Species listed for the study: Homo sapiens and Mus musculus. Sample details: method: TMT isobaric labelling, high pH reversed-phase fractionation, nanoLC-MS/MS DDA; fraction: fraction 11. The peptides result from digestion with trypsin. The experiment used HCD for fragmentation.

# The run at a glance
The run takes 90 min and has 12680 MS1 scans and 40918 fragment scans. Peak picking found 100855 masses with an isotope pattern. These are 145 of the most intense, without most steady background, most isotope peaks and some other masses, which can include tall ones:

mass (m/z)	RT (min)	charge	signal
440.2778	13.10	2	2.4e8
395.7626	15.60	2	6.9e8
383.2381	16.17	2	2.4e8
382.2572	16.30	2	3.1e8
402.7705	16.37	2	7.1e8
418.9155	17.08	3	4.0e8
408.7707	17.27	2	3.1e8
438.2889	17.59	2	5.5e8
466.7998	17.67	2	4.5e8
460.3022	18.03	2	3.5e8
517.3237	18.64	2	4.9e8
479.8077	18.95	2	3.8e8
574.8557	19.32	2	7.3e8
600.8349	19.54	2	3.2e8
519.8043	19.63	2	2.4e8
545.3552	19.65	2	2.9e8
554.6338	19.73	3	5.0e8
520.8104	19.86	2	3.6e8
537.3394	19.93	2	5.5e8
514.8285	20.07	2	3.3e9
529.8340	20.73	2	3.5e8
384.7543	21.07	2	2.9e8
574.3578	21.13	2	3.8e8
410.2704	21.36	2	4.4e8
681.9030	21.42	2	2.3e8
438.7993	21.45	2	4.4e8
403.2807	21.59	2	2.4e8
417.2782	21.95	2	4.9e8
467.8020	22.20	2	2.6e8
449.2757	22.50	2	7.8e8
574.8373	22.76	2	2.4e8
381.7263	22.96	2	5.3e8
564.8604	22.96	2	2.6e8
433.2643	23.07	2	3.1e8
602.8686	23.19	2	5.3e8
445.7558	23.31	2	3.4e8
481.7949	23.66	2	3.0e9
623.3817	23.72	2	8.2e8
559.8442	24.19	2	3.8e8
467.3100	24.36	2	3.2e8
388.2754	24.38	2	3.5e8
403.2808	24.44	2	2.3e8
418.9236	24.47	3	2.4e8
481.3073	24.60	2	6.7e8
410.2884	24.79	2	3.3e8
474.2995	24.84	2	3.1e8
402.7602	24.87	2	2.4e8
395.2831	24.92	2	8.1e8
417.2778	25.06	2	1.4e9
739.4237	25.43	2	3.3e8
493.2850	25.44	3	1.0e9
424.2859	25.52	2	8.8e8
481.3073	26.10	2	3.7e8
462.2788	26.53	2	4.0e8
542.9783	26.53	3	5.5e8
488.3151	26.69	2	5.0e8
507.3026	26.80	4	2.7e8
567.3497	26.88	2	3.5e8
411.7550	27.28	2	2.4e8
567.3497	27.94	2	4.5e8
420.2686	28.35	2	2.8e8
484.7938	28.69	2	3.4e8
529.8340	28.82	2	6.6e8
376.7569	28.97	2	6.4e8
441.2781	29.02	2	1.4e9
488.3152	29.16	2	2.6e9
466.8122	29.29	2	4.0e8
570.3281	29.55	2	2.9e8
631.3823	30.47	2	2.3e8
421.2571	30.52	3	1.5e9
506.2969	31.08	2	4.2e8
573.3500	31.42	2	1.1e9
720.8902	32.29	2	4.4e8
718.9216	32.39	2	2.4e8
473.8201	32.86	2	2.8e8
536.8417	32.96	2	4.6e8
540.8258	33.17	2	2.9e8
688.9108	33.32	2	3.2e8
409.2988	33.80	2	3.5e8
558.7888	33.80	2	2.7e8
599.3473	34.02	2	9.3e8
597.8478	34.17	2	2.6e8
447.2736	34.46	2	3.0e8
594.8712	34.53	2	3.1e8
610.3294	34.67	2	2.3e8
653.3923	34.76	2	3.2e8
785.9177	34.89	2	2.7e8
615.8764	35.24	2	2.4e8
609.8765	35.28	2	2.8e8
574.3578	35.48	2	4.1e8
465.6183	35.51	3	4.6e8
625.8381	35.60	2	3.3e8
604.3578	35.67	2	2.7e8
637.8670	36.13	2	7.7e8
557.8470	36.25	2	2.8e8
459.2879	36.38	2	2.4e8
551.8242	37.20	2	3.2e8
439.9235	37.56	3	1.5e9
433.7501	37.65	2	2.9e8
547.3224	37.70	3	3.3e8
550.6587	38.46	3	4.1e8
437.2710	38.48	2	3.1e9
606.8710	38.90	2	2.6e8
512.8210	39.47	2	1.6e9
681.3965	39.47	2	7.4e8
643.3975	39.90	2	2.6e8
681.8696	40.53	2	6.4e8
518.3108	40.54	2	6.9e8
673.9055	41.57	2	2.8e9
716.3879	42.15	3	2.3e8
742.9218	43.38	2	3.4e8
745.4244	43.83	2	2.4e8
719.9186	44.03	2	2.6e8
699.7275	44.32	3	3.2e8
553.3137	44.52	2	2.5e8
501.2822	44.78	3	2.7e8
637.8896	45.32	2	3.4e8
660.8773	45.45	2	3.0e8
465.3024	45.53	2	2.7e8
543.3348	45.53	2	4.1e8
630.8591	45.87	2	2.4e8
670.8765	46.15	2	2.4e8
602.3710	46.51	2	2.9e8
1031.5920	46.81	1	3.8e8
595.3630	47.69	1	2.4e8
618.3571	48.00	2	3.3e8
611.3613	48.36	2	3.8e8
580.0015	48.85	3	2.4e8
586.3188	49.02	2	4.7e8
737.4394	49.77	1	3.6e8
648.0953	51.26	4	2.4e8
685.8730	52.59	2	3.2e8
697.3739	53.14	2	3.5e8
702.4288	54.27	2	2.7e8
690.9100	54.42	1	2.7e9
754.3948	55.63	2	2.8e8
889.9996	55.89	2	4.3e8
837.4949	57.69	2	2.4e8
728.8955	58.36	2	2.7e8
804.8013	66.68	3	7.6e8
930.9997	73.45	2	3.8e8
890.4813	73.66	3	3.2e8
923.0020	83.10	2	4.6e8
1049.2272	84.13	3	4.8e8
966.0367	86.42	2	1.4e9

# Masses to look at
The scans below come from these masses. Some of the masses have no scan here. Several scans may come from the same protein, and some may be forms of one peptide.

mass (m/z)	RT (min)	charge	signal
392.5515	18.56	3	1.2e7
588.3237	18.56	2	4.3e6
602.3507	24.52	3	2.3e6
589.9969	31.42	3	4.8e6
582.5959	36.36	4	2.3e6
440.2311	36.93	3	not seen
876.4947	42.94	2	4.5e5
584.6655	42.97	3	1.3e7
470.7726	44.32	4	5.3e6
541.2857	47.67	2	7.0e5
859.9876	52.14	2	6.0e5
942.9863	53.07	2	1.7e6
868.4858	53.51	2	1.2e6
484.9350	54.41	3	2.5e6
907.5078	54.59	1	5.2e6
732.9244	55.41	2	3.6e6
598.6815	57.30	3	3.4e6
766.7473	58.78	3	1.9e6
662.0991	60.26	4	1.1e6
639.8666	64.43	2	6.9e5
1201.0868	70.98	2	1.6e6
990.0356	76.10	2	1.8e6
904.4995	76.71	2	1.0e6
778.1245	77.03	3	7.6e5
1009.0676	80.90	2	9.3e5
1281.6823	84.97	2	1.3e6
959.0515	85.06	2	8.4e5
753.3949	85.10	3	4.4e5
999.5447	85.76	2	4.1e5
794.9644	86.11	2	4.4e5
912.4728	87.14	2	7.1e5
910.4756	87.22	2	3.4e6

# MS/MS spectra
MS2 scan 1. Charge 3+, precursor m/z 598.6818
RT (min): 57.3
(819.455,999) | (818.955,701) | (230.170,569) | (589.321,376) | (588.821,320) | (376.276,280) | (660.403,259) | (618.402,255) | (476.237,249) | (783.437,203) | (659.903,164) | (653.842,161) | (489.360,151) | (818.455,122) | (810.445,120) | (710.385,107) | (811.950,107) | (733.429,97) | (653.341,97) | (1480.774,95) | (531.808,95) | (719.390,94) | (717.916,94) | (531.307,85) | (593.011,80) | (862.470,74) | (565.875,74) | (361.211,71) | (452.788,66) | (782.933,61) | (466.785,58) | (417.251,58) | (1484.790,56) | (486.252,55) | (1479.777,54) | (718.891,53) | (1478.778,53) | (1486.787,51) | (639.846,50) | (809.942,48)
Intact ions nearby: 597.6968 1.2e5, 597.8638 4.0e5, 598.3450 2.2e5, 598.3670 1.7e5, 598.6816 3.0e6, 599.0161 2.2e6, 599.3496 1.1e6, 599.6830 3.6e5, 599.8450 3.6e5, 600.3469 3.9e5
Peak assignments: y1 (376.276) | y2 (489.360) | y3 (618.402) | y4 (733.429) | y5 (862.470) | y7^2 (659.903) | b1 (361.211) | b2 (476.237) | b3^2 (417.251) | b4^2 (466.785) | b5^2 (531.307) | b6^2 (588.821) | b7^2 (653.341) | prec-NH3^3 (593.011) | tag ion (230.170) | b5^2 iso1 (531.808) | b6^2 iso1 (589.321) | y7^2 iso1 (660.403)
Top hit: (tmt)-MDK(tmt)VEDELK(tmt) (confident, 99%)

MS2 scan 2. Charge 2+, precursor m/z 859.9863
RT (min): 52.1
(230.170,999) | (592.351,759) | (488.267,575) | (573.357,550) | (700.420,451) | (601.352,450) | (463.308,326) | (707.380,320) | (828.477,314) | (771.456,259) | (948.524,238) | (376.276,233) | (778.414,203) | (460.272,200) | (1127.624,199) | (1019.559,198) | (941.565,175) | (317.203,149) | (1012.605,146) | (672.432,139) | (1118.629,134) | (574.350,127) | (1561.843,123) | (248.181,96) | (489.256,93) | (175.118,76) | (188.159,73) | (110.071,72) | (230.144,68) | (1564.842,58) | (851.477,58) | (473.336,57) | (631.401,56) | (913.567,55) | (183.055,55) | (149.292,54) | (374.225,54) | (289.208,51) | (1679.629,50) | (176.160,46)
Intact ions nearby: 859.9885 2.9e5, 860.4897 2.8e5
Peak assignments: y1 (376.276) | y2 (463.308) | y3 (592.351) | y4 (707.380) | y5 (778.414) | y7 (948.524) | y8 (1019.559) | y9 (1118.629) | b1 (317.203) | b2 (374.225) | b3 (488.267) | b4 (601.352) | b5 (700.420) | b6 (771.456) | b7 (828.477) | b8 (941.565) | b9 (1012.605) | b10 (1127.624) | a1 (289.208) | a3 (460.272) | a4 (573.357) | a8 (913.567) | prec-NH3^2 (851.477) | tag ion (230.170)
Top hit: (tmt)-SGNIVAGIAN(deam)ESK(tmt) (confident, 99%)

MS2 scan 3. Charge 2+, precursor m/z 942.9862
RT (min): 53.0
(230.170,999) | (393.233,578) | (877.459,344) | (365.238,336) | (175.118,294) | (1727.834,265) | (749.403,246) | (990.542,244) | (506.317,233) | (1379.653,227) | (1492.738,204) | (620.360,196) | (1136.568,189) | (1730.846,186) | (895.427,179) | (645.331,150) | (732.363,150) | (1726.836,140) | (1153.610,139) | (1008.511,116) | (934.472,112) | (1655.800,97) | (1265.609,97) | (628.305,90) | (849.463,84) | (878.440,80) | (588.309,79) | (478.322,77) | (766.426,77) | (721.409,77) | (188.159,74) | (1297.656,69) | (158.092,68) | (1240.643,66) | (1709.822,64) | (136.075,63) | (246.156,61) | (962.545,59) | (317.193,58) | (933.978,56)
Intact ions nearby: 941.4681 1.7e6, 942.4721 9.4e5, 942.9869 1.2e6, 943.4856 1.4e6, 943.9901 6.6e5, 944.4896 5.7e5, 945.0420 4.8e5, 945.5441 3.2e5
Peak assignments: y1 (175.118) | y2 (246.156) | y3 (317.193) | y6 (588.309) | y7 (645.331) | y8 (732.363) | y9 (895.427) | y10 (1008.511) | y11 (1136.568) | y12 (1265.609) | y13 (1379.653) | y14 (1492.738) | b1 (393.233) | b2 (506.317) | b3 (620.360) | b4 (749.403) | b5 (877.459) | b6 (990.542) | b7 (1153.610) | b8 (1240.643) | b9 (1297.656) | y1-NH3 (158.092) | y7-NH3 (628.305) | a1 (365.238) | a2 (478.322) | a4 (721.409) | a5 (849.463) | a6 (962.545) | prec-H2O^2 (933.978) | prec-NH3^2 (934.472) | imm Y (136.075) | tag ion (230.170)
Top hit: (tmt)-YLNEQLYSGPSSAAR (confident, 99%)

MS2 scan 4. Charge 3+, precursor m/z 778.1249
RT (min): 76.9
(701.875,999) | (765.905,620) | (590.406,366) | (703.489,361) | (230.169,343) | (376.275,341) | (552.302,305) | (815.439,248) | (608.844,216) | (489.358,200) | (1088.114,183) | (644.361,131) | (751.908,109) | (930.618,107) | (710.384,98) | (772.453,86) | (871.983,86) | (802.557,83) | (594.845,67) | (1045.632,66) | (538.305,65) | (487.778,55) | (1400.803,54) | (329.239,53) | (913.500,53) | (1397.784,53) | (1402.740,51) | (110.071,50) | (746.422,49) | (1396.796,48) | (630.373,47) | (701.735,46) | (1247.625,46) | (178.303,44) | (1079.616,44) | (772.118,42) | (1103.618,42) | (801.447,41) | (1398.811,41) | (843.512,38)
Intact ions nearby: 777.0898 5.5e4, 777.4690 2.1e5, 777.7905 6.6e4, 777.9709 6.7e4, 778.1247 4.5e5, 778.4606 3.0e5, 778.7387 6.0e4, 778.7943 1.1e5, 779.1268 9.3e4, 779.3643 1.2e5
Peak assignments: y1 (376.275) | y2 (489.358) | y3 (590.406) | y4 (703.489) | y5 (802.557) | y6 (930.618) | b4^2 (487.778) | b5^2 (552.302) | b6^2 (608.844) | b7^2 (644.361) | b8 (1402.740) | b8^2 (701.875) | b9^2 (765.905) | b10^2 (815.439) | b11^2 (871.983) | b12-H2O^2 (913.500) | prec-H2O^3 (772.118) | prec-NH3^3 (772.453) | tag ion (230.169)
Top hit: (tmt)-EEK(tmt)EELADQVLTLK(tmt) (confident, 99%)

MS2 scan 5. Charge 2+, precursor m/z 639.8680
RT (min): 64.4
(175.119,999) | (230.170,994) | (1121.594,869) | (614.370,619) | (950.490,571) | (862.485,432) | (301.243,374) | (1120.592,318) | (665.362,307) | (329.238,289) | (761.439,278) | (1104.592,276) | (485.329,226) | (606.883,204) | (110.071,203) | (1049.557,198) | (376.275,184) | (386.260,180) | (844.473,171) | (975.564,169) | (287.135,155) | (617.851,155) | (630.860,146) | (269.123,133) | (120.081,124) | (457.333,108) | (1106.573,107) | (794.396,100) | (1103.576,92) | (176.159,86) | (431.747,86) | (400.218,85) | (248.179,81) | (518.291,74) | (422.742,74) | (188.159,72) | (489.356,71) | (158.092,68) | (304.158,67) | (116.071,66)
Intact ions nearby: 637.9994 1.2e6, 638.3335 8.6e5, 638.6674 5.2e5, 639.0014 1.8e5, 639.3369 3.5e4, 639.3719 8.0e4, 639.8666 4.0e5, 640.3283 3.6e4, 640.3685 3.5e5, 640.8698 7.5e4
Peak assignments: y1 (175.119) | y2 (304.158) | y4 (518.291) | y5 (665.362) | y6 (794.396) | y8 (950.490) | b1 (329.238) | b2 (386.260) | b3 (485.329) | b4 (614.370) | b5 (761.439) | b6 (862.485) | b7 (975.564) | y1-NH3 (158.092) | y2-NH3 (287.135) | y3-NH3 (400.218) | b6-H2O (844.473) | a1 (301.243) | a3 (457.333) | prec-H2O^2 (630.860) | imm F (120.081) | tag ion (230.170)
Top hit: (tmt)-VGVEFTLER (confident, 99%)

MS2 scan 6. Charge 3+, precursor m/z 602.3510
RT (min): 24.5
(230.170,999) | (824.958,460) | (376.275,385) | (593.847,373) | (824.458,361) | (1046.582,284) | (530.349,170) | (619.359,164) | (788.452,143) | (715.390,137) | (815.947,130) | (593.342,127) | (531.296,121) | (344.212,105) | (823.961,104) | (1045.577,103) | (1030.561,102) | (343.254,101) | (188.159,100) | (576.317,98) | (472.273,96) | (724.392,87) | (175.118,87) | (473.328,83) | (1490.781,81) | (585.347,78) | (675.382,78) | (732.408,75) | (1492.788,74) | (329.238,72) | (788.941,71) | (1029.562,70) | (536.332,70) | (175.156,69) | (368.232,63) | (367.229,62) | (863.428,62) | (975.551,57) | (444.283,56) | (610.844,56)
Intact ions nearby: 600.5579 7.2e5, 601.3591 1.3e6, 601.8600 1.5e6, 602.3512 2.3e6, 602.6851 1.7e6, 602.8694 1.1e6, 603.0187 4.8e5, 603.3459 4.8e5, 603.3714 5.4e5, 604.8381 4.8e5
Peak assignments: y1 (376.275) | y3 (619.359) | y5 (863.428) | y6^2 (610.844) | b1 (344.212) | b2 (472.273) | b3 (585.347) | b5^2 (536.332) | b6^2 (593.847) | b8^2 (715.390) | a2 (444.283) | tag ion (230.170)
Top hit: (tmt)-NQLK(tmt)EDQDK(tmt) (confident, 99%)
Probably mixed in: (tmt)-SSATVGPK(tmt)/2 at m/z 602.87, with y2 (473.328) | y3 (530.349) | b4 (576.317) | b5 (675.382) | b6 (732.408)

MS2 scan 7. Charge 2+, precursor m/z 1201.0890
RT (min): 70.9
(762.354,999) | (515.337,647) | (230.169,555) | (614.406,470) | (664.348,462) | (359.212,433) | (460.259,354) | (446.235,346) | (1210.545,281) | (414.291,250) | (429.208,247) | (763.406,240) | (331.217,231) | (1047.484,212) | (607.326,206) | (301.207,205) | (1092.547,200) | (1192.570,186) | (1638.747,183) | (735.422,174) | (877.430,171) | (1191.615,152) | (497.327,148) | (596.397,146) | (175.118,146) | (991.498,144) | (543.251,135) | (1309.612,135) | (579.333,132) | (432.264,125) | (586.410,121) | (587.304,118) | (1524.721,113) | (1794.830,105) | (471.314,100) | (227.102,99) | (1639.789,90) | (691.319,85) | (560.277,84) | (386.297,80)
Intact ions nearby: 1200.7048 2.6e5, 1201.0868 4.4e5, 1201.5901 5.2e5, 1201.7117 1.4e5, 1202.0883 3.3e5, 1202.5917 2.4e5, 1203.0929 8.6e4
Peak assignments: y1 (175.118) | y4 (446.235) | y5 (560.277) | y6 (691.319) | y7 (762.354) | y10 (1047.484) | y11 (1210.545) | y12 (1309.612) | y15 (1638.747) | y17 (1794.830) | b1 (359.212) | b2 (460.259) | b3 (607.326) | b4 (664.348) | b7 (991.498) | b8 (1092.547) | b9 (1191.615) | y4-NH3 (429.208) | y5-NH3 (543.251) | a1 (331.217) | a2 (432.264) | a3 (579.333) | prec-NH3^2 (1192.570) | tag ion (230.169)
Top hit: (tmt)-ETFGVNNTVYGIDAMNPSSR (confident, 99%)

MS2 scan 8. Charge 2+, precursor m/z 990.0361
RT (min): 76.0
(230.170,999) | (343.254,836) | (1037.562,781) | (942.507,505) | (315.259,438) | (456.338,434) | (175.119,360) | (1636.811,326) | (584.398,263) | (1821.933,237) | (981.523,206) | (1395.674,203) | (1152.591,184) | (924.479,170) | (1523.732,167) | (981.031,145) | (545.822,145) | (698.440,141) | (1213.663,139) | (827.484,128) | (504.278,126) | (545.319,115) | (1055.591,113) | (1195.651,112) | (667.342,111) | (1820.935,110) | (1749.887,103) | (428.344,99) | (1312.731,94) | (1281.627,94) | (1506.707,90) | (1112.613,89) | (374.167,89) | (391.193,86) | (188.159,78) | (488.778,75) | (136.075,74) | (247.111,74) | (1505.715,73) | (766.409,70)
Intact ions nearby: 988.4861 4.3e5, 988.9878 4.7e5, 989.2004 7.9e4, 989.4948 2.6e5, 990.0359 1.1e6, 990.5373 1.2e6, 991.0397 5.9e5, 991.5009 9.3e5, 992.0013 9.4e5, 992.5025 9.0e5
Peak assignments: y1 (175.119) | y3 (391.193) | y4 (504.278) | y5 (667.342) | y6 (766.409) | y8 (924.479) | y9 (1037.562) | y10 (1152.591) | y11 (1281.627) | y12 (1395.674) | y13 (1523.732) | y14 (1636.811) | b1 (343.254) | b2 (456.338) | b3 (584.398) | b4 (698.440) | b5 (827.484) | b6 (942.507) | b7 (1055.591) | b8 (1112.613) | b9 (1213.663) | b10 (1312.731) | y3-NH3 (374.167) | y13-H2O (1505.715) | y13-NH3 (1506.707) | b9-H2O (1195.651) | a1 (315.259) | a2 (428.344) | prec-H2O^2 (981.031) | prec-NH3^2 (981.523) | imm Y (136.075) | tag ion (230.170)
Top hit: (tmt)-LLQNEDLGTVYLSER (confident, 99%)

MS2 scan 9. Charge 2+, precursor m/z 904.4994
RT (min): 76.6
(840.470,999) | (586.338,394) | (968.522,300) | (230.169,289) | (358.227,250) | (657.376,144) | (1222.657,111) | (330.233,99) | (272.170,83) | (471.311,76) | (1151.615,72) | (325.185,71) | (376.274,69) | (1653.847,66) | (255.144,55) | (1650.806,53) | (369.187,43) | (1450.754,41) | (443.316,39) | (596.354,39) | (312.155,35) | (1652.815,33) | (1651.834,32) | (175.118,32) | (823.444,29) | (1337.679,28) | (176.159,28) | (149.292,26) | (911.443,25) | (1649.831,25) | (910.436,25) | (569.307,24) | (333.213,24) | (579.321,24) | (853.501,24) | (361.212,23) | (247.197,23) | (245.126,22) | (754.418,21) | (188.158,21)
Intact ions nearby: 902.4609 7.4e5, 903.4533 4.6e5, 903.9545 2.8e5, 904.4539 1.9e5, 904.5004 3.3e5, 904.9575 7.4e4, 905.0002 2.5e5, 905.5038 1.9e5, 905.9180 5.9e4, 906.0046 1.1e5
Peak assignments: y1 (175.118) | y2 (272.170) | y5 (596.354) | y7 (840.470) | y10 (1151.615) | y11 (1222.657) | y12 (1337.679) | y13 (1450.754) | b1 (358.227) | b2 (471.311) | b3 (586.338) | b4 (657.376) | b5 (754.418) | b6 (853.501) | b7 (968.522) | y2-NH3 (255.144) | y3-NH3 (369.187) | y5-NH3 (579.321) | y7-NH3 (823.444) | b3-NH3 (569.307) | a1 (330.233) | a2 (443.316) | int. PF (245.126) | int. PVD (312.155) | int. PLN (325.185) | tag ion (230.169)
Top hit: (tmt)-QIDAPVDPFPLNPR (confident, 99%)

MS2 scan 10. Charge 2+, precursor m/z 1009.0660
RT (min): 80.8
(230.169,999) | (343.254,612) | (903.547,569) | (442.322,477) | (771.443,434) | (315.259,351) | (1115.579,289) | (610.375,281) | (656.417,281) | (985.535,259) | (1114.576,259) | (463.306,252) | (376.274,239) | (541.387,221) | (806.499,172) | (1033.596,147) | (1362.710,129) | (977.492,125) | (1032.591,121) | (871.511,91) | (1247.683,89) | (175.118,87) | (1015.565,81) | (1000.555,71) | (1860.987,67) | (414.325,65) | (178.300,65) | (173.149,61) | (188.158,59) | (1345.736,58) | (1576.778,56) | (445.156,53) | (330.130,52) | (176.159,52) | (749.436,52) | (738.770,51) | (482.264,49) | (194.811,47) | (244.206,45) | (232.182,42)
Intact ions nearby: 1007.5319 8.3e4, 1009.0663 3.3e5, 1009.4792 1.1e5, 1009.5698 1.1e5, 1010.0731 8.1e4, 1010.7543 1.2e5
Peak assignments: y1 (376.274) | y2 (463.306) | y3 (610.375) | y5 (806.499) | y6 (903.547) | y7 (1032.591) | b1 (343.254) | b2 (442.322) | b3 (541.387) | b4 (656.417) | b5 (771.443) | b7 (985.535) | b8 (1114.576) | y7-NH3 (1015.565) | a1 (315.259) | a2 (414.325) | prec-NH3^2 (1000.555) | int. VDD (330.130) | int. DDVD (445.156) | tag ion (230.169) | y7 iso1 (1033.596) | b8 iso1 (1115.579)
Top hit: (tmt)-IVVDDVDEPPVFSK(tmt) (confident, 99%)

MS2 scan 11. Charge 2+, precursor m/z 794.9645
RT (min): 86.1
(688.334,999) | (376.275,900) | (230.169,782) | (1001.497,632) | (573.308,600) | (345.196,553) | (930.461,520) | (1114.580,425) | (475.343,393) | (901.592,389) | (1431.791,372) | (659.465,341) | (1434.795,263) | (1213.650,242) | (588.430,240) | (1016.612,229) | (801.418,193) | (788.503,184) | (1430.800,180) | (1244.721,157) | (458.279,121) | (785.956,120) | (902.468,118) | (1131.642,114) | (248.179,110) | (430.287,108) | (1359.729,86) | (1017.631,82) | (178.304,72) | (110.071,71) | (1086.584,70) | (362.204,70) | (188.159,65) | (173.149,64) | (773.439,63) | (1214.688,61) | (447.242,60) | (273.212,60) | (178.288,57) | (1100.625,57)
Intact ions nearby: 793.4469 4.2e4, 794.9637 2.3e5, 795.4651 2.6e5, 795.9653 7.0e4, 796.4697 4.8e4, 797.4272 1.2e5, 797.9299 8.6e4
Peak assignments: y1 (376.275) | y2 (475.343) | y3 (588.430) | y4 (659.465) | y5 (788.503) | y6 (901.592) | y7 (1016.612) | y8 (1131.642) | y9 (1244.721) | b1 (345.196) | b2 (458.279) | b3 (573.308) | b4 (688.334) | b5 (801.418) | b6 (930.461) | b7 (1001.497) | b8 (1114.580) | b9 (1213.650) | a2 (430.287) | a6 (902.468) | a8 (1086.584) | prec-H2O^2 (785.956) | tag ion (230.169)
Top hit: (tmt)-DLDDLEALVK(tmt) (confident, 99%)

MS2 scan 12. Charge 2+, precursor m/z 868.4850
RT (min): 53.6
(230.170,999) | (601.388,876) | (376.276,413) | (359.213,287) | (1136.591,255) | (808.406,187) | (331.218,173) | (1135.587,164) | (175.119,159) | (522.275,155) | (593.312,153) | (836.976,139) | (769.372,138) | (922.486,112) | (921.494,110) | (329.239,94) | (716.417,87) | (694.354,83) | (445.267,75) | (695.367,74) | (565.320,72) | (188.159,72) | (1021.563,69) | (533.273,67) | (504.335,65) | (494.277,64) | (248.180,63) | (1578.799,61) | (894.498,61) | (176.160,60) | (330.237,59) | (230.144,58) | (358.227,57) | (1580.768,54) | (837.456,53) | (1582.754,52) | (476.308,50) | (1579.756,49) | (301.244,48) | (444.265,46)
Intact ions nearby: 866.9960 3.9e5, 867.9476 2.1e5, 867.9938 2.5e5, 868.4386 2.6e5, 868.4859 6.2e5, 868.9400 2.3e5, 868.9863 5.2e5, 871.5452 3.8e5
Peak assignments: y1 (376.276) | y2 (504.335) | y3 (601.388) | y4 (716.417) | b1 (359.213) | b2 (522.275) | b3 (593.312) | b4 (694.354) | b5 (808.406) | b6 (921.494) | b8 (1135.587) | a1 (331.218) | a2 (494.277) | a3 (565.320) | tag ion (230.170)
Top hit: (tmt)-EYATNLVDPQK(tmt) (confident, 99%)

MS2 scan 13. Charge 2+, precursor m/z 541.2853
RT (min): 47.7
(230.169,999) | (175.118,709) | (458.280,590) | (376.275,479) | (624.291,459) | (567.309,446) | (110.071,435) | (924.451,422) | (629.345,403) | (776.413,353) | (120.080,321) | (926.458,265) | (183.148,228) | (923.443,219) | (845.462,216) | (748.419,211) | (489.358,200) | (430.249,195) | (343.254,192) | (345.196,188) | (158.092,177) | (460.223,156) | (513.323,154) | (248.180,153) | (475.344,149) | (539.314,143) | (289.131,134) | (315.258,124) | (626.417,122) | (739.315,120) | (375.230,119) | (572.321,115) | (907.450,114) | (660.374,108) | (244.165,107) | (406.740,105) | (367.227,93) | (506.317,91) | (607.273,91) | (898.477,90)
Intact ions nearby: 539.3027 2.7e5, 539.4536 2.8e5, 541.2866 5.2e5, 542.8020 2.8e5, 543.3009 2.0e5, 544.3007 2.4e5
Peak assignments: y1 (175.118) | y5 (624.291) | y6 (739.315) | b1 (343.254) | b2 (458.280) | b3 (572.321) | b4 (629.345) | b5 (776.413) | b6 (907.450) | y1-NH3 (158.092) | y2-NH3 (289.131) | a1 (315.258) | a5 (748.419) | imm F (120.080) | tag ion (230.169)
Top hit: (tmt)-IDNGFMR (confident, 99%)

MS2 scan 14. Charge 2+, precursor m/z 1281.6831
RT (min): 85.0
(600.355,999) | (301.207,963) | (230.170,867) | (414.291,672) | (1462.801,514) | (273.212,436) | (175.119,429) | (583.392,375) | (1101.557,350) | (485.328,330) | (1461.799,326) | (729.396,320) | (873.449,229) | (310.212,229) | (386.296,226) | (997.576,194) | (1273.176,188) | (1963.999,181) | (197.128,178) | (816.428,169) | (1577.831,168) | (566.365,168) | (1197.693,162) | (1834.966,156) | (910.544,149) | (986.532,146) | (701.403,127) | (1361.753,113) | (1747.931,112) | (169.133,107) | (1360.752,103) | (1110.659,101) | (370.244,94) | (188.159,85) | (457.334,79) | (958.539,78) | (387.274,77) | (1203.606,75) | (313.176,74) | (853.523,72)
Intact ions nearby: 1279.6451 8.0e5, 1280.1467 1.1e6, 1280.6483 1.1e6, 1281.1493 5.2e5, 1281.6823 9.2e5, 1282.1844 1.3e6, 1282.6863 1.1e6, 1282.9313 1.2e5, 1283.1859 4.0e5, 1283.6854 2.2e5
Peak assignments: y1 (175.119) | y3 (387.274) | y5 (583.392) | y9 (853.523) | y10 (910.544) | y11 (997.576) | y12 (1110.659) | y13 (1197.693) | y14 (1360.752) | y15 (1461.799) | b1 (301.207) | b2 (414.291) | b3 (485.328) | b4 (600.355) | b5 (729.396) | b6 (816.428) | b7 (873.449) | b8 (986.532) | b9 (1101.557) | y3-NH3 (370.244) | y5-NH3 (566.365) | a1 (273.212) | a2 (386.296) | a3 (457.334) | a5 (701.403) | a8 (958.539) | prec-NH3^2 (1273.176) | int. VP-CO (169.133) | int. VP (197.128) | int. PVL (310.212) | tag ion (230.170) | y14 iso1 (1361.753) | y15 iso1 (1462.801)
Top hit: (tmt)-ALADESGLDTYSLSGGGGVPVLVR (confident, 99%)

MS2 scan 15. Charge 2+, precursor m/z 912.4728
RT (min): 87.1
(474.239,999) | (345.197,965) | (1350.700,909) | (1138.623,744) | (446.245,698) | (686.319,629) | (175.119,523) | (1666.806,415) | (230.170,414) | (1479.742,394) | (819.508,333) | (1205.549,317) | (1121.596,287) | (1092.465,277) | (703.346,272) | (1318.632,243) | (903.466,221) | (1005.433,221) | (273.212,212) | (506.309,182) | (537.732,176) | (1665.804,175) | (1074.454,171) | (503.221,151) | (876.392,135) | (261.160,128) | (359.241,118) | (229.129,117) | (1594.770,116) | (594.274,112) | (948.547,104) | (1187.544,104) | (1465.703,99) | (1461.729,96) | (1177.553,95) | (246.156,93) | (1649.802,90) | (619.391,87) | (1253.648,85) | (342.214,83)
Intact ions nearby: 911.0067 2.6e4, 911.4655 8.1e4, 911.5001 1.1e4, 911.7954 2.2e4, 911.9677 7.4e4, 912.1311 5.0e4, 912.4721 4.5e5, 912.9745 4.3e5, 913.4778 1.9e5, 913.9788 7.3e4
Peak assignments: y1 (175.119) | y2 (246.156) | y3 (359.241) | y4 (506.309) | y5 (619.391) | y7 (819.508) | y8 (948.547) | y9 (1138.623) | y10 (1253.648) | y11 (1350.700) | y12 (1479.742) | b1 (345.197) | b2 (474.239) | b4 (686.319) | b5 (876.392) | b6 (1005.433) | b7 (1092.465) | b8 (1205.549) | b9 (1318.632) | b10 (1465.703) | y2-NH3 (229.129) | y3-NH3 (342.214) | y9-NH3 (1121.596) | y12-H2O (1461.729) | b7-H2O (1074.454) | b8-H2O (1187.544) | a2 (446.245) | a8 (1177.553) | prec-H2O^2 (903.466) | int. IF (261.160) | tag ion (230.170)
Top hit: (tmt)-DEPDW(kyn)ESLIFLAR (probable, 90%)

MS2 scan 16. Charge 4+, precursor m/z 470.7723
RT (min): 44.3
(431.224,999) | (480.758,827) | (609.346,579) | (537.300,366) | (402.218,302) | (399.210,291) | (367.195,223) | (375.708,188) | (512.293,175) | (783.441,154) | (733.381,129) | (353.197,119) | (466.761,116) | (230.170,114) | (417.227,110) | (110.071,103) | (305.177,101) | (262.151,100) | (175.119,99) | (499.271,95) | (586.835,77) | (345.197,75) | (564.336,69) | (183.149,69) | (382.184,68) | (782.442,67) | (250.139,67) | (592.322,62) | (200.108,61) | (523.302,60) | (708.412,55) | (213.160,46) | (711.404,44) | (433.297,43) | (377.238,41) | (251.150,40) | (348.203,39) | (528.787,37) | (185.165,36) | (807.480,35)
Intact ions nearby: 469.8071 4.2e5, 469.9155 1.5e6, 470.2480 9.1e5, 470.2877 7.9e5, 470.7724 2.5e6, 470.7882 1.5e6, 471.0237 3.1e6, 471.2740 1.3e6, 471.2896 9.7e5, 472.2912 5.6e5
Peak assignments: y1 (175.119) | y2 (262.151) | y3 (399.210) | y3^2 (200.108) | y4 (512.293) | y5 (609.346) | y5^2 (305.177) | y6 (708.412) | y7 (807.480) | b1 (345.197) | b2 (402.218) | b3 (499.271) | b5 (733.381) | b5^2 (367.195) | b6^2 (431.224) | b7^2 (480.758) | b8^2 (537.300) | b9^2 (586.835) | y3-NH3 (382.184) | y5-NH3 (592.322) | b8-NH3^2 (528.787) | int. VL-CO (185.165) | int. VL (213.160) | int. LH (251.150) | int. PLH (348.203) | imm H (110.071) | tag ion (230.170)
Top hit: (tmt)-DGPPHQVLVVPLHSR (confident, 99%)

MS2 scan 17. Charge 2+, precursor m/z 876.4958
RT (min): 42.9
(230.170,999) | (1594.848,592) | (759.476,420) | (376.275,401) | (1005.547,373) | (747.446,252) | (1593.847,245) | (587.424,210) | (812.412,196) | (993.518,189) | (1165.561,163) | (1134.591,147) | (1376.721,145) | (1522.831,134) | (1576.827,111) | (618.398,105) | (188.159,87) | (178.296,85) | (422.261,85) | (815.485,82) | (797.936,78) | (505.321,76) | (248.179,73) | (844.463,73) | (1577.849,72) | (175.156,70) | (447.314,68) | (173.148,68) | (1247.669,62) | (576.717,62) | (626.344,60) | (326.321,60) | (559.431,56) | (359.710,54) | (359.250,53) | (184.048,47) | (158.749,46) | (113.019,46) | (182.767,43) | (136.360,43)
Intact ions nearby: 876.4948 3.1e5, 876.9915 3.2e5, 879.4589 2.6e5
Peak assignments: y1 (376.275) | y2 (505.321) | y3 (618.398) | y4 (747.446) | y6 (993.518) | y8 (1165.561) | b1 (587.424) | b3 (759.476) | b5 (1005.547) | b6 (1134.591) | b7 (1247.669) | b8 (1376.721) | y1-NH3 (359.250) | y5-H2O (844.463) | a1 (559.431) | tag ion (230.170)
Top hit: (tmt)-K(tmt)GDMDELEK(tmt) (confident, 99%)

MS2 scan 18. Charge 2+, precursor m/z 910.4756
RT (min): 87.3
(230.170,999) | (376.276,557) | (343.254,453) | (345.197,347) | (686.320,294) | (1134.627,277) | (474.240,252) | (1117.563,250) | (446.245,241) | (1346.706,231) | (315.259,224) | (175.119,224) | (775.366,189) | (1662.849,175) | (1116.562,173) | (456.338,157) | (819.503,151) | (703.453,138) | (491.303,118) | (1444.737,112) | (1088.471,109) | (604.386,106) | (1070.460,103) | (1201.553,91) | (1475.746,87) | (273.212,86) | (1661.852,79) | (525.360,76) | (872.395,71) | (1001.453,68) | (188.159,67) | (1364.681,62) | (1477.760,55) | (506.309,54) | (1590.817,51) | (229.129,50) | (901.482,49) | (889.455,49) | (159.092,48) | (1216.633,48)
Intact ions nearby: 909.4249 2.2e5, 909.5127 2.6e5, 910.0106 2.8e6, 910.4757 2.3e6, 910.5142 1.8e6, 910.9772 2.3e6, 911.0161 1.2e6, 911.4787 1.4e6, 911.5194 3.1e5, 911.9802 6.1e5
Relative to scan 15, this peptide measures about 3.99 Da lighter. The peaks in common include that scan's b1, b2, b4, y1, y4 and y7. Shifted by that mass: scan 15's b5 to 872.395, b7 to 1088.471, b8 to 1201.553, y9 to 1134.627, y11 to 1346.706.
Peak assignments: y1 (175.119) | y4 (506.309) | y7 (819.503) | y9 (1134.627) | y11 (1346.706) | y12 (1475.746) | b1 (345.197) | b2 (474.240) | b4 (686.320) | b5 (872.395) | b7 (1088.471) | b8 (1201.553) | y2-NH3 (229.129) | b7-H2O (1070.460) | a2 (446.245) | imm W (159.092) | tag ion (230.170)
Top hit: (tmt)-DEPDWESLIFLAR (confident, 99%)

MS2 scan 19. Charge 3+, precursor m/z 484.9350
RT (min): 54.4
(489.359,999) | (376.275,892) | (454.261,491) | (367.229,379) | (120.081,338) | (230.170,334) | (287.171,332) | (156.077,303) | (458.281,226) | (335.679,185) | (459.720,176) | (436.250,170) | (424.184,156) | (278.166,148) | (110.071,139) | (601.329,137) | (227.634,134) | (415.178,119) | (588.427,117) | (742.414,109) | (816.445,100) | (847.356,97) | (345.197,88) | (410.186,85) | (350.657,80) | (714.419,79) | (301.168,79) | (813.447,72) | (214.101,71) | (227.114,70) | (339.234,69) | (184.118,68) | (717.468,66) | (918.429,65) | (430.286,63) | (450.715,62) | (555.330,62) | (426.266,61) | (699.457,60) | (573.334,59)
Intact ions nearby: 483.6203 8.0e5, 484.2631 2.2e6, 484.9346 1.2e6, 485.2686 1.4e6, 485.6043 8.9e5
Peak assignments: y1 (376.275) | y2 (489.359) | y3 (588.427) | y4 (717.468) | y4-H2O (699.457) | b5-H2O (847.356) | tag ion (230.170)
Top hit: (tmt)-M(ox)DM(ox)PEVLK(tmt) (possible, 40%)

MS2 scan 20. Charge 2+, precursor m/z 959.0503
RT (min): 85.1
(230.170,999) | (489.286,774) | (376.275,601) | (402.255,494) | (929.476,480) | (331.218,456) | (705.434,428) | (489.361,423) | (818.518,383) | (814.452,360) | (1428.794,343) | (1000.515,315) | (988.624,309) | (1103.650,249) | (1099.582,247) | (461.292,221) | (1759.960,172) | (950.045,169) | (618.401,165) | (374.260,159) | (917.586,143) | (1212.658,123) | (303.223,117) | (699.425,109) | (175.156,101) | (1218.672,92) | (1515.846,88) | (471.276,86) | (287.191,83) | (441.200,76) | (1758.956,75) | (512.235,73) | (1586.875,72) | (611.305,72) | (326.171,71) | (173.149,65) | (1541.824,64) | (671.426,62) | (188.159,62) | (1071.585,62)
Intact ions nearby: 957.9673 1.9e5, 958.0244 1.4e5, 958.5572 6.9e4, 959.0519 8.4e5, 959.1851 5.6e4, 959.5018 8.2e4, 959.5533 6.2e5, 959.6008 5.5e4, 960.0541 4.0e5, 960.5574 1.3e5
Peak assignments: y1 (376.275) | y2 (489.361) | y3 (618.401) | y4 (705.434) | y5 (818.518) | y6 (917.586) | y7 (988.624) | y8 (1103.650) | y9 (1218.672) | y12 (1515.846) | y13 (1586.875) | b1 (331.218) | b2 (402.255) | b3 (489.286) | b5 (699.425) | b6 (814.452) | b7 (929.476) | b8 (1000.515) | b9 (1099.582) | b10 (1212.658) | b13 (1541.824) | b3-H2O (471.276) | a1 (303.223) | a2 (374.260) | a3 (461.292) | a5 (671.426) | a9 (1071.585) | prec-H2O^2 (950.045) | int. PLD (326.171) | int. PLDD (441.200) | int. PLDDA (512.235) | int. PLDDAV (611.305) | tag ion (230.170)
Top hit: (tmt)-TASPLDDAVLSELK(tmt) (confident, 99%)

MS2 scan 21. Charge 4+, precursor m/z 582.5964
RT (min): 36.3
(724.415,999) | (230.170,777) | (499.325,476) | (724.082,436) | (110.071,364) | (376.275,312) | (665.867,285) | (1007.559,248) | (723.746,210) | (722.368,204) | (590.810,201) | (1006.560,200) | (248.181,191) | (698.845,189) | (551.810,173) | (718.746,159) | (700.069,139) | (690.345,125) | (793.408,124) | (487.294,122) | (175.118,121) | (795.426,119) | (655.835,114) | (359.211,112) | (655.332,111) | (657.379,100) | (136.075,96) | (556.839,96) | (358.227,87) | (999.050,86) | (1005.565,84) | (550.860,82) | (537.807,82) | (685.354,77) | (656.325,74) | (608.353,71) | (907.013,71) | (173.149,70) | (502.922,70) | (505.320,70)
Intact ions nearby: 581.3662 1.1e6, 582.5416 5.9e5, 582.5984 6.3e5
Peak assignments: y1 (376.275) | y4^2 (499.325) | y5^2 (556.839) | b1 (359.211) | b4^2 (487.294) | b5^2 (551.810) | b6^2 (608.353) | b7^2 (665.867) | imm Y (136.075) | tag ion (230.170)
Top hit: (tmt)-EK(tmt)QEEIDTYK(tmt)K(tmt) (confident, 99%)

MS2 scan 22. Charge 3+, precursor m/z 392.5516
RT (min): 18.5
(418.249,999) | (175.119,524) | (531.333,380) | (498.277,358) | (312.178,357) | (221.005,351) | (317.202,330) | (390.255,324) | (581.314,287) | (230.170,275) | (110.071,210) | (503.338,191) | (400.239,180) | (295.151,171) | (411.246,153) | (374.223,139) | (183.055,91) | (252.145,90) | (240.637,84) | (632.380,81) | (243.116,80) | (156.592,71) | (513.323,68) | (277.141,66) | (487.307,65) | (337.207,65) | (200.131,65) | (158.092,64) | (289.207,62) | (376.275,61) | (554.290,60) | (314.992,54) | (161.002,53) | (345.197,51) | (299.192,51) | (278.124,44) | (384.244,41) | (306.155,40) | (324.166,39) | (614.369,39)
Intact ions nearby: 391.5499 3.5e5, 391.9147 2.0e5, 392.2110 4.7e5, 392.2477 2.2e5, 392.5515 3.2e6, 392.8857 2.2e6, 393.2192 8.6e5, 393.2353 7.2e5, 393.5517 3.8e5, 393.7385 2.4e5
Peak assignments: y1 (175.119) | y2 (312.178) | y2^2 (156.592) | y3 (411.246) | y4 (498.277) | b1 (317.202) | b2 (418.249) | b3 (531.333) | y1-NH3 (158.092) | y2-NH3 (295.151) | y4-H2O^2 (240.637) | y5-CH4SO (581.314) | b2-H2O (400.239) | b3-H2O (513.323) | b4-CH4SO (614.369) | a1 (289.207) | a2 (390.255) | a3 (503.338) | int. SVH-H2O (306.155) | int. SVH (324.166) | imm H (110.071) | tag ion (230.170)
Top hit: (tmt)-STIM(ox)SVHR (confident, 99%)

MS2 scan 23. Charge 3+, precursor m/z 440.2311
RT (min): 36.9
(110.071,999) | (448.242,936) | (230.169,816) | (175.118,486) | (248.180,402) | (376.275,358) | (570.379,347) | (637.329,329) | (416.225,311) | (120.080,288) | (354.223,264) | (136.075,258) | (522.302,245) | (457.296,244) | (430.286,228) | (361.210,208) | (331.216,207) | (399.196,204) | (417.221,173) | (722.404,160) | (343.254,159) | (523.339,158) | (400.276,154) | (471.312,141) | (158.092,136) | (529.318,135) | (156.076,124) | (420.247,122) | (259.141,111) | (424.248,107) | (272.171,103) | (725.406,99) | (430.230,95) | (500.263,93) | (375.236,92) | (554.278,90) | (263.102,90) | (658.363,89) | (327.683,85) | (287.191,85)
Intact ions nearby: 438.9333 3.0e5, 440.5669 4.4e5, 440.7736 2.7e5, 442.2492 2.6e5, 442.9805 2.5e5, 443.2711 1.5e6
Peak assignments: y1 (175.118) | y3 (375.236) | y4 (522.302) | y5 (637.329) | b1 (361.210) | b2 (448.242) | b5^2 (399.196) | y1-NH3 (158.092) | y2-NH3 (259.141) | b2-H2O (430.230) | a2 (420.247) | int. DF (263.102) | imm H (110.071) | imm F (120.080) | tag ion (230.169)
Top hit: (tmt)-MSPHDFVTR (confident, 99%)

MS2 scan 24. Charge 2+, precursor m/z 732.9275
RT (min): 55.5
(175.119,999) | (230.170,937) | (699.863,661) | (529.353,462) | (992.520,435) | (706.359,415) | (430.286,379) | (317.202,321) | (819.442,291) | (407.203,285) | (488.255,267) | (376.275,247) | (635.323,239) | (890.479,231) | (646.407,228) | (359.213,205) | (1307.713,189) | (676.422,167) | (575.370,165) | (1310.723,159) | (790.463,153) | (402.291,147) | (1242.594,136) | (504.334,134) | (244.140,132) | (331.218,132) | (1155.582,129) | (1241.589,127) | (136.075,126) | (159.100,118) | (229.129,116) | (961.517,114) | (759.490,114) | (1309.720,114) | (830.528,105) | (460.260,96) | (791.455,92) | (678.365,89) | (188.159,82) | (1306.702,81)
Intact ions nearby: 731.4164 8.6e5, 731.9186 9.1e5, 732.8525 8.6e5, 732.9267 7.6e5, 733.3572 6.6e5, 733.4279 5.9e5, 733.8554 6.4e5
Peak assignments: y1 (376.275) | y2 (504.334) | y3 (575.370) | y4 (646.407) | y5 (759.490) | y6 (830.528) | b1 (359.213) | b2 (488.255) | b3 (635.323) | b4 (706.359) | b5 (819.442) | b6 (890.479) | b7 (961.517) | a1 (331.218) | a2 (460.260) | a4 (678.365) | tag ion (230.170)
Top hit: (tmt)-EEFALAAQK(tmt) (confident, 99%)

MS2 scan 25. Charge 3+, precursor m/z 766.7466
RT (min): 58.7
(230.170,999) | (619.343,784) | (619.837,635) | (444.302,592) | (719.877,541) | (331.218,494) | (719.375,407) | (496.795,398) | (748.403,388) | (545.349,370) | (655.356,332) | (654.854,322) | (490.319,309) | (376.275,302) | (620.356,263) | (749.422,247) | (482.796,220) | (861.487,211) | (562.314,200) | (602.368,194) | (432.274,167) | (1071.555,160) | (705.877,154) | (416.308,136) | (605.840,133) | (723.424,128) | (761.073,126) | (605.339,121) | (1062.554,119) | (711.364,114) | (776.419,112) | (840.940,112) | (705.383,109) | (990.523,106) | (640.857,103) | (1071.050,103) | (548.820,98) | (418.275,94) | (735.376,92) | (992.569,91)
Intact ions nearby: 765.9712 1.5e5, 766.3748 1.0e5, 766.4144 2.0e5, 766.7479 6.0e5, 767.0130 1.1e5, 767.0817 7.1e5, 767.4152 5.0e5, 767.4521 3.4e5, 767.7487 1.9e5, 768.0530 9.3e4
Peak assignments: y1 (376.275) | y2 (490.319) | y4 (748.403) | y5 (861.487) | y6 (990.523) | b3^2 (432.274) | b4^2 (496.795) | b5^2 (562.314) | b7^2 (654.854) | b8^2 (719.375) | prec-NH3^3 (761.073) | tag ion (230.170) | b7^2 iso1 (655.356) | b8^2 iso1 (719.877)
Top hit: (tmt)-K(tmt)FEEMNAELEENK(tmt) (confident, 99%)

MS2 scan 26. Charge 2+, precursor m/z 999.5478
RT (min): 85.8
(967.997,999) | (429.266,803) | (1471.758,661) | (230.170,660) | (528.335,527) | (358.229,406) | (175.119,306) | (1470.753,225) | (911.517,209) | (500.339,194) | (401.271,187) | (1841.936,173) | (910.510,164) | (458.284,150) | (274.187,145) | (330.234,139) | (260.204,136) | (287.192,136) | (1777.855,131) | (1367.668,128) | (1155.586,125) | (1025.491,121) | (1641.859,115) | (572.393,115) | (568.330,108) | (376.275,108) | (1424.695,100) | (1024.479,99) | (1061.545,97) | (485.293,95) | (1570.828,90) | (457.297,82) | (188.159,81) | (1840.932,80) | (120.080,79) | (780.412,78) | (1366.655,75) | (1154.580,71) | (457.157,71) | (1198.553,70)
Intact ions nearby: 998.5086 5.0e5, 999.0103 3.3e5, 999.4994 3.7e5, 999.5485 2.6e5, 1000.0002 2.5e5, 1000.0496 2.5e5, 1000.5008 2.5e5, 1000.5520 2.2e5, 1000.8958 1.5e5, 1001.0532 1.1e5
Peak assignments: y1 (175.119) | y2 (274.187) | y13 (1470.753) | b1 (358.229) | b2 (429.266) | b3 (528.335) | a1 (330.234) | a2 (401.271) | a3 (500.339) | tag ion (230.170)
Top hit: (tmt)-QAVPALELGTAWEEVR (probable, 90%)

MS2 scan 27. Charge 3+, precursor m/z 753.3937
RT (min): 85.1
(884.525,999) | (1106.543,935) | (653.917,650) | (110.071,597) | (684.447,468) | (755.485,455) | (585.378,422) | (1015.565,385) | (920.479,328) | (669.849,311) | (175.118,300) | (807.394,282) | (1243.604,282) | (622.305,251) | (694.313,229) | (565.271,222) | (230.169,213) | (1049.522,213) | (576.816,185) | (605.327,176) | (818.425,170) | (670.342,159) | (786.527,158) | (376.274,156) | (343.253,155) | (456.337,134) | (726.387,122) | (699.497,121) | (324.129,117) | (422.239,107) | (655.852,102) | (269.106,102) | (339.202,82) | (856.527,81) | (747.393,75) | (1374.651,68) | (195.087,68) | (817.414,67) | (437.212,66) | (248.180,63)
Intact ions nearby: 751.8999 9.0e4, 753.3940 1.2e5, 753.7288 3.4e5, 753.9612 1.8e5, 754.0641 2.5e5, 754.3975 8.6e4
Peak assignments: y1 (175.118) | y4 (565.271) | y5 (694.313) | y6 (807.394) | y7 (920.479) | y8 (1049.522) | y9 (1106.543) | y10 (1243.604) | y10^2 (622.305) | y11 (1374.651) | b1 (343.253) | b2 (456.337) | b3 (585.378) | b4 (684.447) | b5 (755.485) | b6 (884.525) | b7 (1015.565) | b8^2 (576.816) | b9^2 (605.327) | b10^2 (669.849) | b11^2 (726.387) | a6 (856.527) | prec-H2O^3 (747.393) | int. HG (195.087) | int. MH (269.106) | int. HGE (324.129) | int. HGEL (437.212) | imm H (110.071) | tag ion (230.169)
Top hit: (tmt)-LIEVAEMHGELIEFNER (confident, 99%)

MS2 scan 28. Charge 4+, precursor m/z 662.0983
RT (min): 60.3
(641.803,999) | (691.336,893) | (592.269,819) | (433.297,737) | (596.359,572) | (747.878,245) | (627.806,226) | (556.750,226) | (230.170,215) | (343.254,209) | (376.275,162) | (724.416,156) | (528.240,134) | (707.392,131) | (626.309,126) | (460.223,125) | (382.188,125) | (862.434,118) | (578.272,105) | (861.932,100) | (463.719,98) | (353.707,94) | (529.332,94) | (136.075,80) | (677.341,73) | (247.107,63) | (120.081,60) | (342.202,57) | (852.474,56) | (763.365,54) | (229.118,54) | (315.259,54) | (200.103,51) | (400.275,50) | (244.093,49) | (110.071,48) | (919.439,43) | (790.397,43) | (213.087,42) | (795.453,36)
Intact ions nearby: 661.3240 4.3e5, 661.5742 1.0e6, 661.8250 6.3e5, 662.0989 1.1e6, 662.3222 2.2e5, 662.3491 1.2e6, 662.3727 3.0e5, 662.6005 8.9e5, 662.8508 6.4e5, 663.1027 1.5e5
Peak assignments: y1 (376.275) | y2 (433.297) | y3 (596.359) | y4 (724.416) | y5 (795.453) | y6 (852.474) | b4 (626.309) | b5 (763.365) | b5^2 (382.188) | b6^2 (463.719) | b7^2 (528.240) | b8^2 (556.750) | b9^2 (592.269) | b10^2 (641.803) | b11^2 (691.336) | b12^2 (747.878) | b14^2 (861.932) | y4-NH3 (707.392) | int. AQ (200.103) | int. LD (229.118) | int. DAG (244.093) | int. ILD (342.202) | imm H (110.071) | imm Y (136.075) | tag ion (230.170) | b14^2 iso1 (862.434)
Top hit: (tmt)-DGSHHYEGAVVILDAGAQYGK(tmt) (confident, 99%)

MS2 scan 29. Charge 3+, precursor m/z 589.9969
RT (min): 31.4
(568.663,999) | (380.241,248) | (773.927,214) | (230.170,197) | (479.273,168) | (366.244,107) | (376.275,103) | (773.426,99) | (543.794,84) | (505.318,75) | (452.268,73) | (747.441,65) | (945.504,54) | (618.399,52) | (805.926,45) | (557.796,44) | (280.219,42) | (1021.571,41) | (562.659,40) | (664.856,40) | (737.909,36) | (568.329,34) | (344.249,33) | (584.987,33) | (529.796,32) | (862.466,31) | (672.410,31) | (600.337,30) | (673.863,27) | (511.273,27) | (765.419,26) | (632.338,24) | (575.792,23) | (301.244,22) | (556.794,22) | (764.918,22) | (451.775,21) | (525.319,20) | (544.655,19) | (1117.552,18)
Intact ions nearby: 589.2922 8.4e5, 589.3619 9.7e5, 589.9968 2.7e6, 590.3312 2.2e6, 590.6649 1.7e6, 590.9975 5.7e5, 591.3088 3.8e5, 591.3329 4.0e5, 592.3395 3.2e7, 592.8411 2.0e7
Compared with scan 17, the neutral mass is about 15.99 Da heavier. The peaks in common include that scan's y1, y2, y3 and y4.
Peak assignments: y1 (376.275) | y2 (505.318) | y3 (618.399) | y4 (747.441) | y5 (862.466) | b3^2 (380.241) | b5^2 (511.273) | b6^2 (575.792) | b7^2 (632.338) | y6-CH4SO (945.504) | y8-CH4SO (1117.552) | prec-CH4SO^3 (568.663) | tag ion (230.170)
Top hit: (tmt)-K(tmt)GDM(ox)DELEK(tmt) (confident, 99%)

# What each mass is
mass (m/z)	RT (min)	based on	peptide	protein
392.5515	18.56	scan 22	(tmt)-STIM(ox)SVHR	Atp5po
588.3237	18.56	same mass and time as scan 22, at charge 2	(tmt)-STIM(ox)SVHR	Atp5po
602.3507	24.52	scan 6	(tmt)-NQLK(tmt)EDQDK(tmt)	Smc1a
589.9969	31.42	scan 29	(tmt)-K(tmt)GDM(ox)DELEK(tmt)	Smc1a
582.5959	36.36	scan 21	(tmt)-EK(tmt)QEEIDTYK(tmt)K(tmt)	Erc1
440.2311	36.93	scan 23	(tmt)-MSPHDFVTR	Slc25a13
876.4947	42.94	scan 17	(tmt)-K(tmt)GDMDELEK(tmt)	Smc1a
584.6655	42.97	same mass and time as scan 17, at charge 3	(tmt)-K(tmt)GDMDELEK(tmt)	Smc1a
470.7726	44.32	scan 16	(tmt)-DGPPHQVLVVPLHSR	Tsr1
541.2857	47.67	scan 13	(tmt)-IDNGFMR	Gmps
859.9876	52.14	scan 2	(tmt)-SGNIVAGIAN(deam)ESK(tmt)	Gmps
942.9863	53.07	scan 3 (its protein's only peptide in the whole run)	(tmt)-YLNEQLYSGPSSAAR	Rrp8 (rests on one peptide)
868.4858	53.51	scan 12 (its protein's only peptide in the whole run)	(tmt)-EYATNLVDPQK(tmt)	Slc43a1 (rests on one peptide)
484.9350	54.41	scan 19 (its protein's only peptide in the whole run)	(tmt)-M(ox)DM(ox)PEVLK(tmt) (only a guess)	Tef (or a close relative), if the peptide is right (rests on one peptide)
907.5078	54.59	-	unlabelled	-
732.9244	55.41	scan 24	(tmt)-EEFALAAQK(tmt)	Slc25a13
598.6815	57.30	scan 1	(tmt)-MDK(tmt)VEDELK(tmt)	Smc1a
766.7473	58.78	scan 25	(tmt)-K(tmt)FEEMNAELEENK(tmt)	Rnf20
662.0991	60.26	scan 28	(tmt)-DGSHHYEGAVVILDAGAQYGK(tmt)	Gmps
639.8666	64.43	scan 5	(tmt)-VGVEFTLER	Eif4g3
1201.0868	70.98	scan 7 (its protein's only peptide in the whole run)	(tmt)-ETFGVNNTVYGIDAMNPSSR	Eif3j1 (or a close relative) (rests on one peptide)
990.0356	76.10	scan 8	(tmt)-LLQNEDLGTVYLSER	Tsr1
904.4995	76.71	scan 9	(tmt)-QIDAPVDPFPLNPR	Tsr1
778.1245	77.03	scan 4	(tmt)-EEK(tmt)EELADQVLTLK(tmt)	Rnf20
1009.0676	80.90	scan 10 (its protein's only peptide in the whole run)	(tmt)-IVVDDVDEPPVFSK(tmt)	Cdh6 (rests on one peptide)
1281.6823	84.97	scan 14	(tmt)-ALADESGLDTYSLSGGGGVPVLVR	Naglu
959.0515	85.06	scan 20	(tmt)-TASPLDDAVLSELK(tmt)	Atp5po
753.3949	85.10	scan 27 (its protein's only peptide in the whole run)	(tmt)-LIEVAEMHGELIEFNER	Snx29 (rests on one peptide)
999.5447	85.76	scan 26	(tmt)-QAVPALELGTAWEEVR	Prpf40b
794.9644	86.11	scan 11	(tmt)-DLDDLEALVK(tmt)	Prpf40b
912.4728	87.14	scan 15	(tmt)-DEPDW(kyn)ESLIFLAR	Gmps
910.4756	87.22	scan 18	(tmt)-DEPDWESLIFLAR	Gmps

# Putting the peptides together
- Scans 1, 6, 17 and 29: 3 peptides of Structural maintenance of chromosomes protein 1A (Smc1a, Q9CU62). These scans cover residues 256-264, 330-338 and 826-834 of its 1233 residues.
- Scans 2, 13, 15, 18 and 28: 4 peptides of GMP synthase [glutamine-hydrolyzing] (Gmps, Q3THK7). These scans cover residues 19-39, 170-182, 270-276 and 536-548 of its 693 residues.
- Scans 4 and 25: 2 peptides of E3 ubiquitin-protein ligase BRE1A (Rnf20, Q5DTM8). These scans cover residues 324-336 and 777-790 of its 973 residues.
- Scans 8, 9 and 16: 3 peptides of Pre-rRNA-processing protein TSR1 homolog (Tsr1, Q5SWD9). These scans cover residues 79-93, 102-116 and 301-314 of its 803 residues.
- Scans 11 and 26: 2 peptides of Pre-mRNA-processing factor 40 homolog B (Prpf40b, Q80W14). These scans cover residues 166-175 and 639-654 of its 870 residues.
- Scans 20 and 22: 2 peptides of ATP synthase peripheral stalk subunit OSCP, mitochondrial (Atp5po, Q9DB20). These scans cover residues 129-136 and 145-158 of its 213 residues.
- Scans 23 and 24: 2 peptides of Electrogenic aspartate/glutamate antiporter SLC25A13, mitochondrial (Slc25a13, Q9QXX4). These scans cover residues 35-43 and 252-260 of its 676 residues.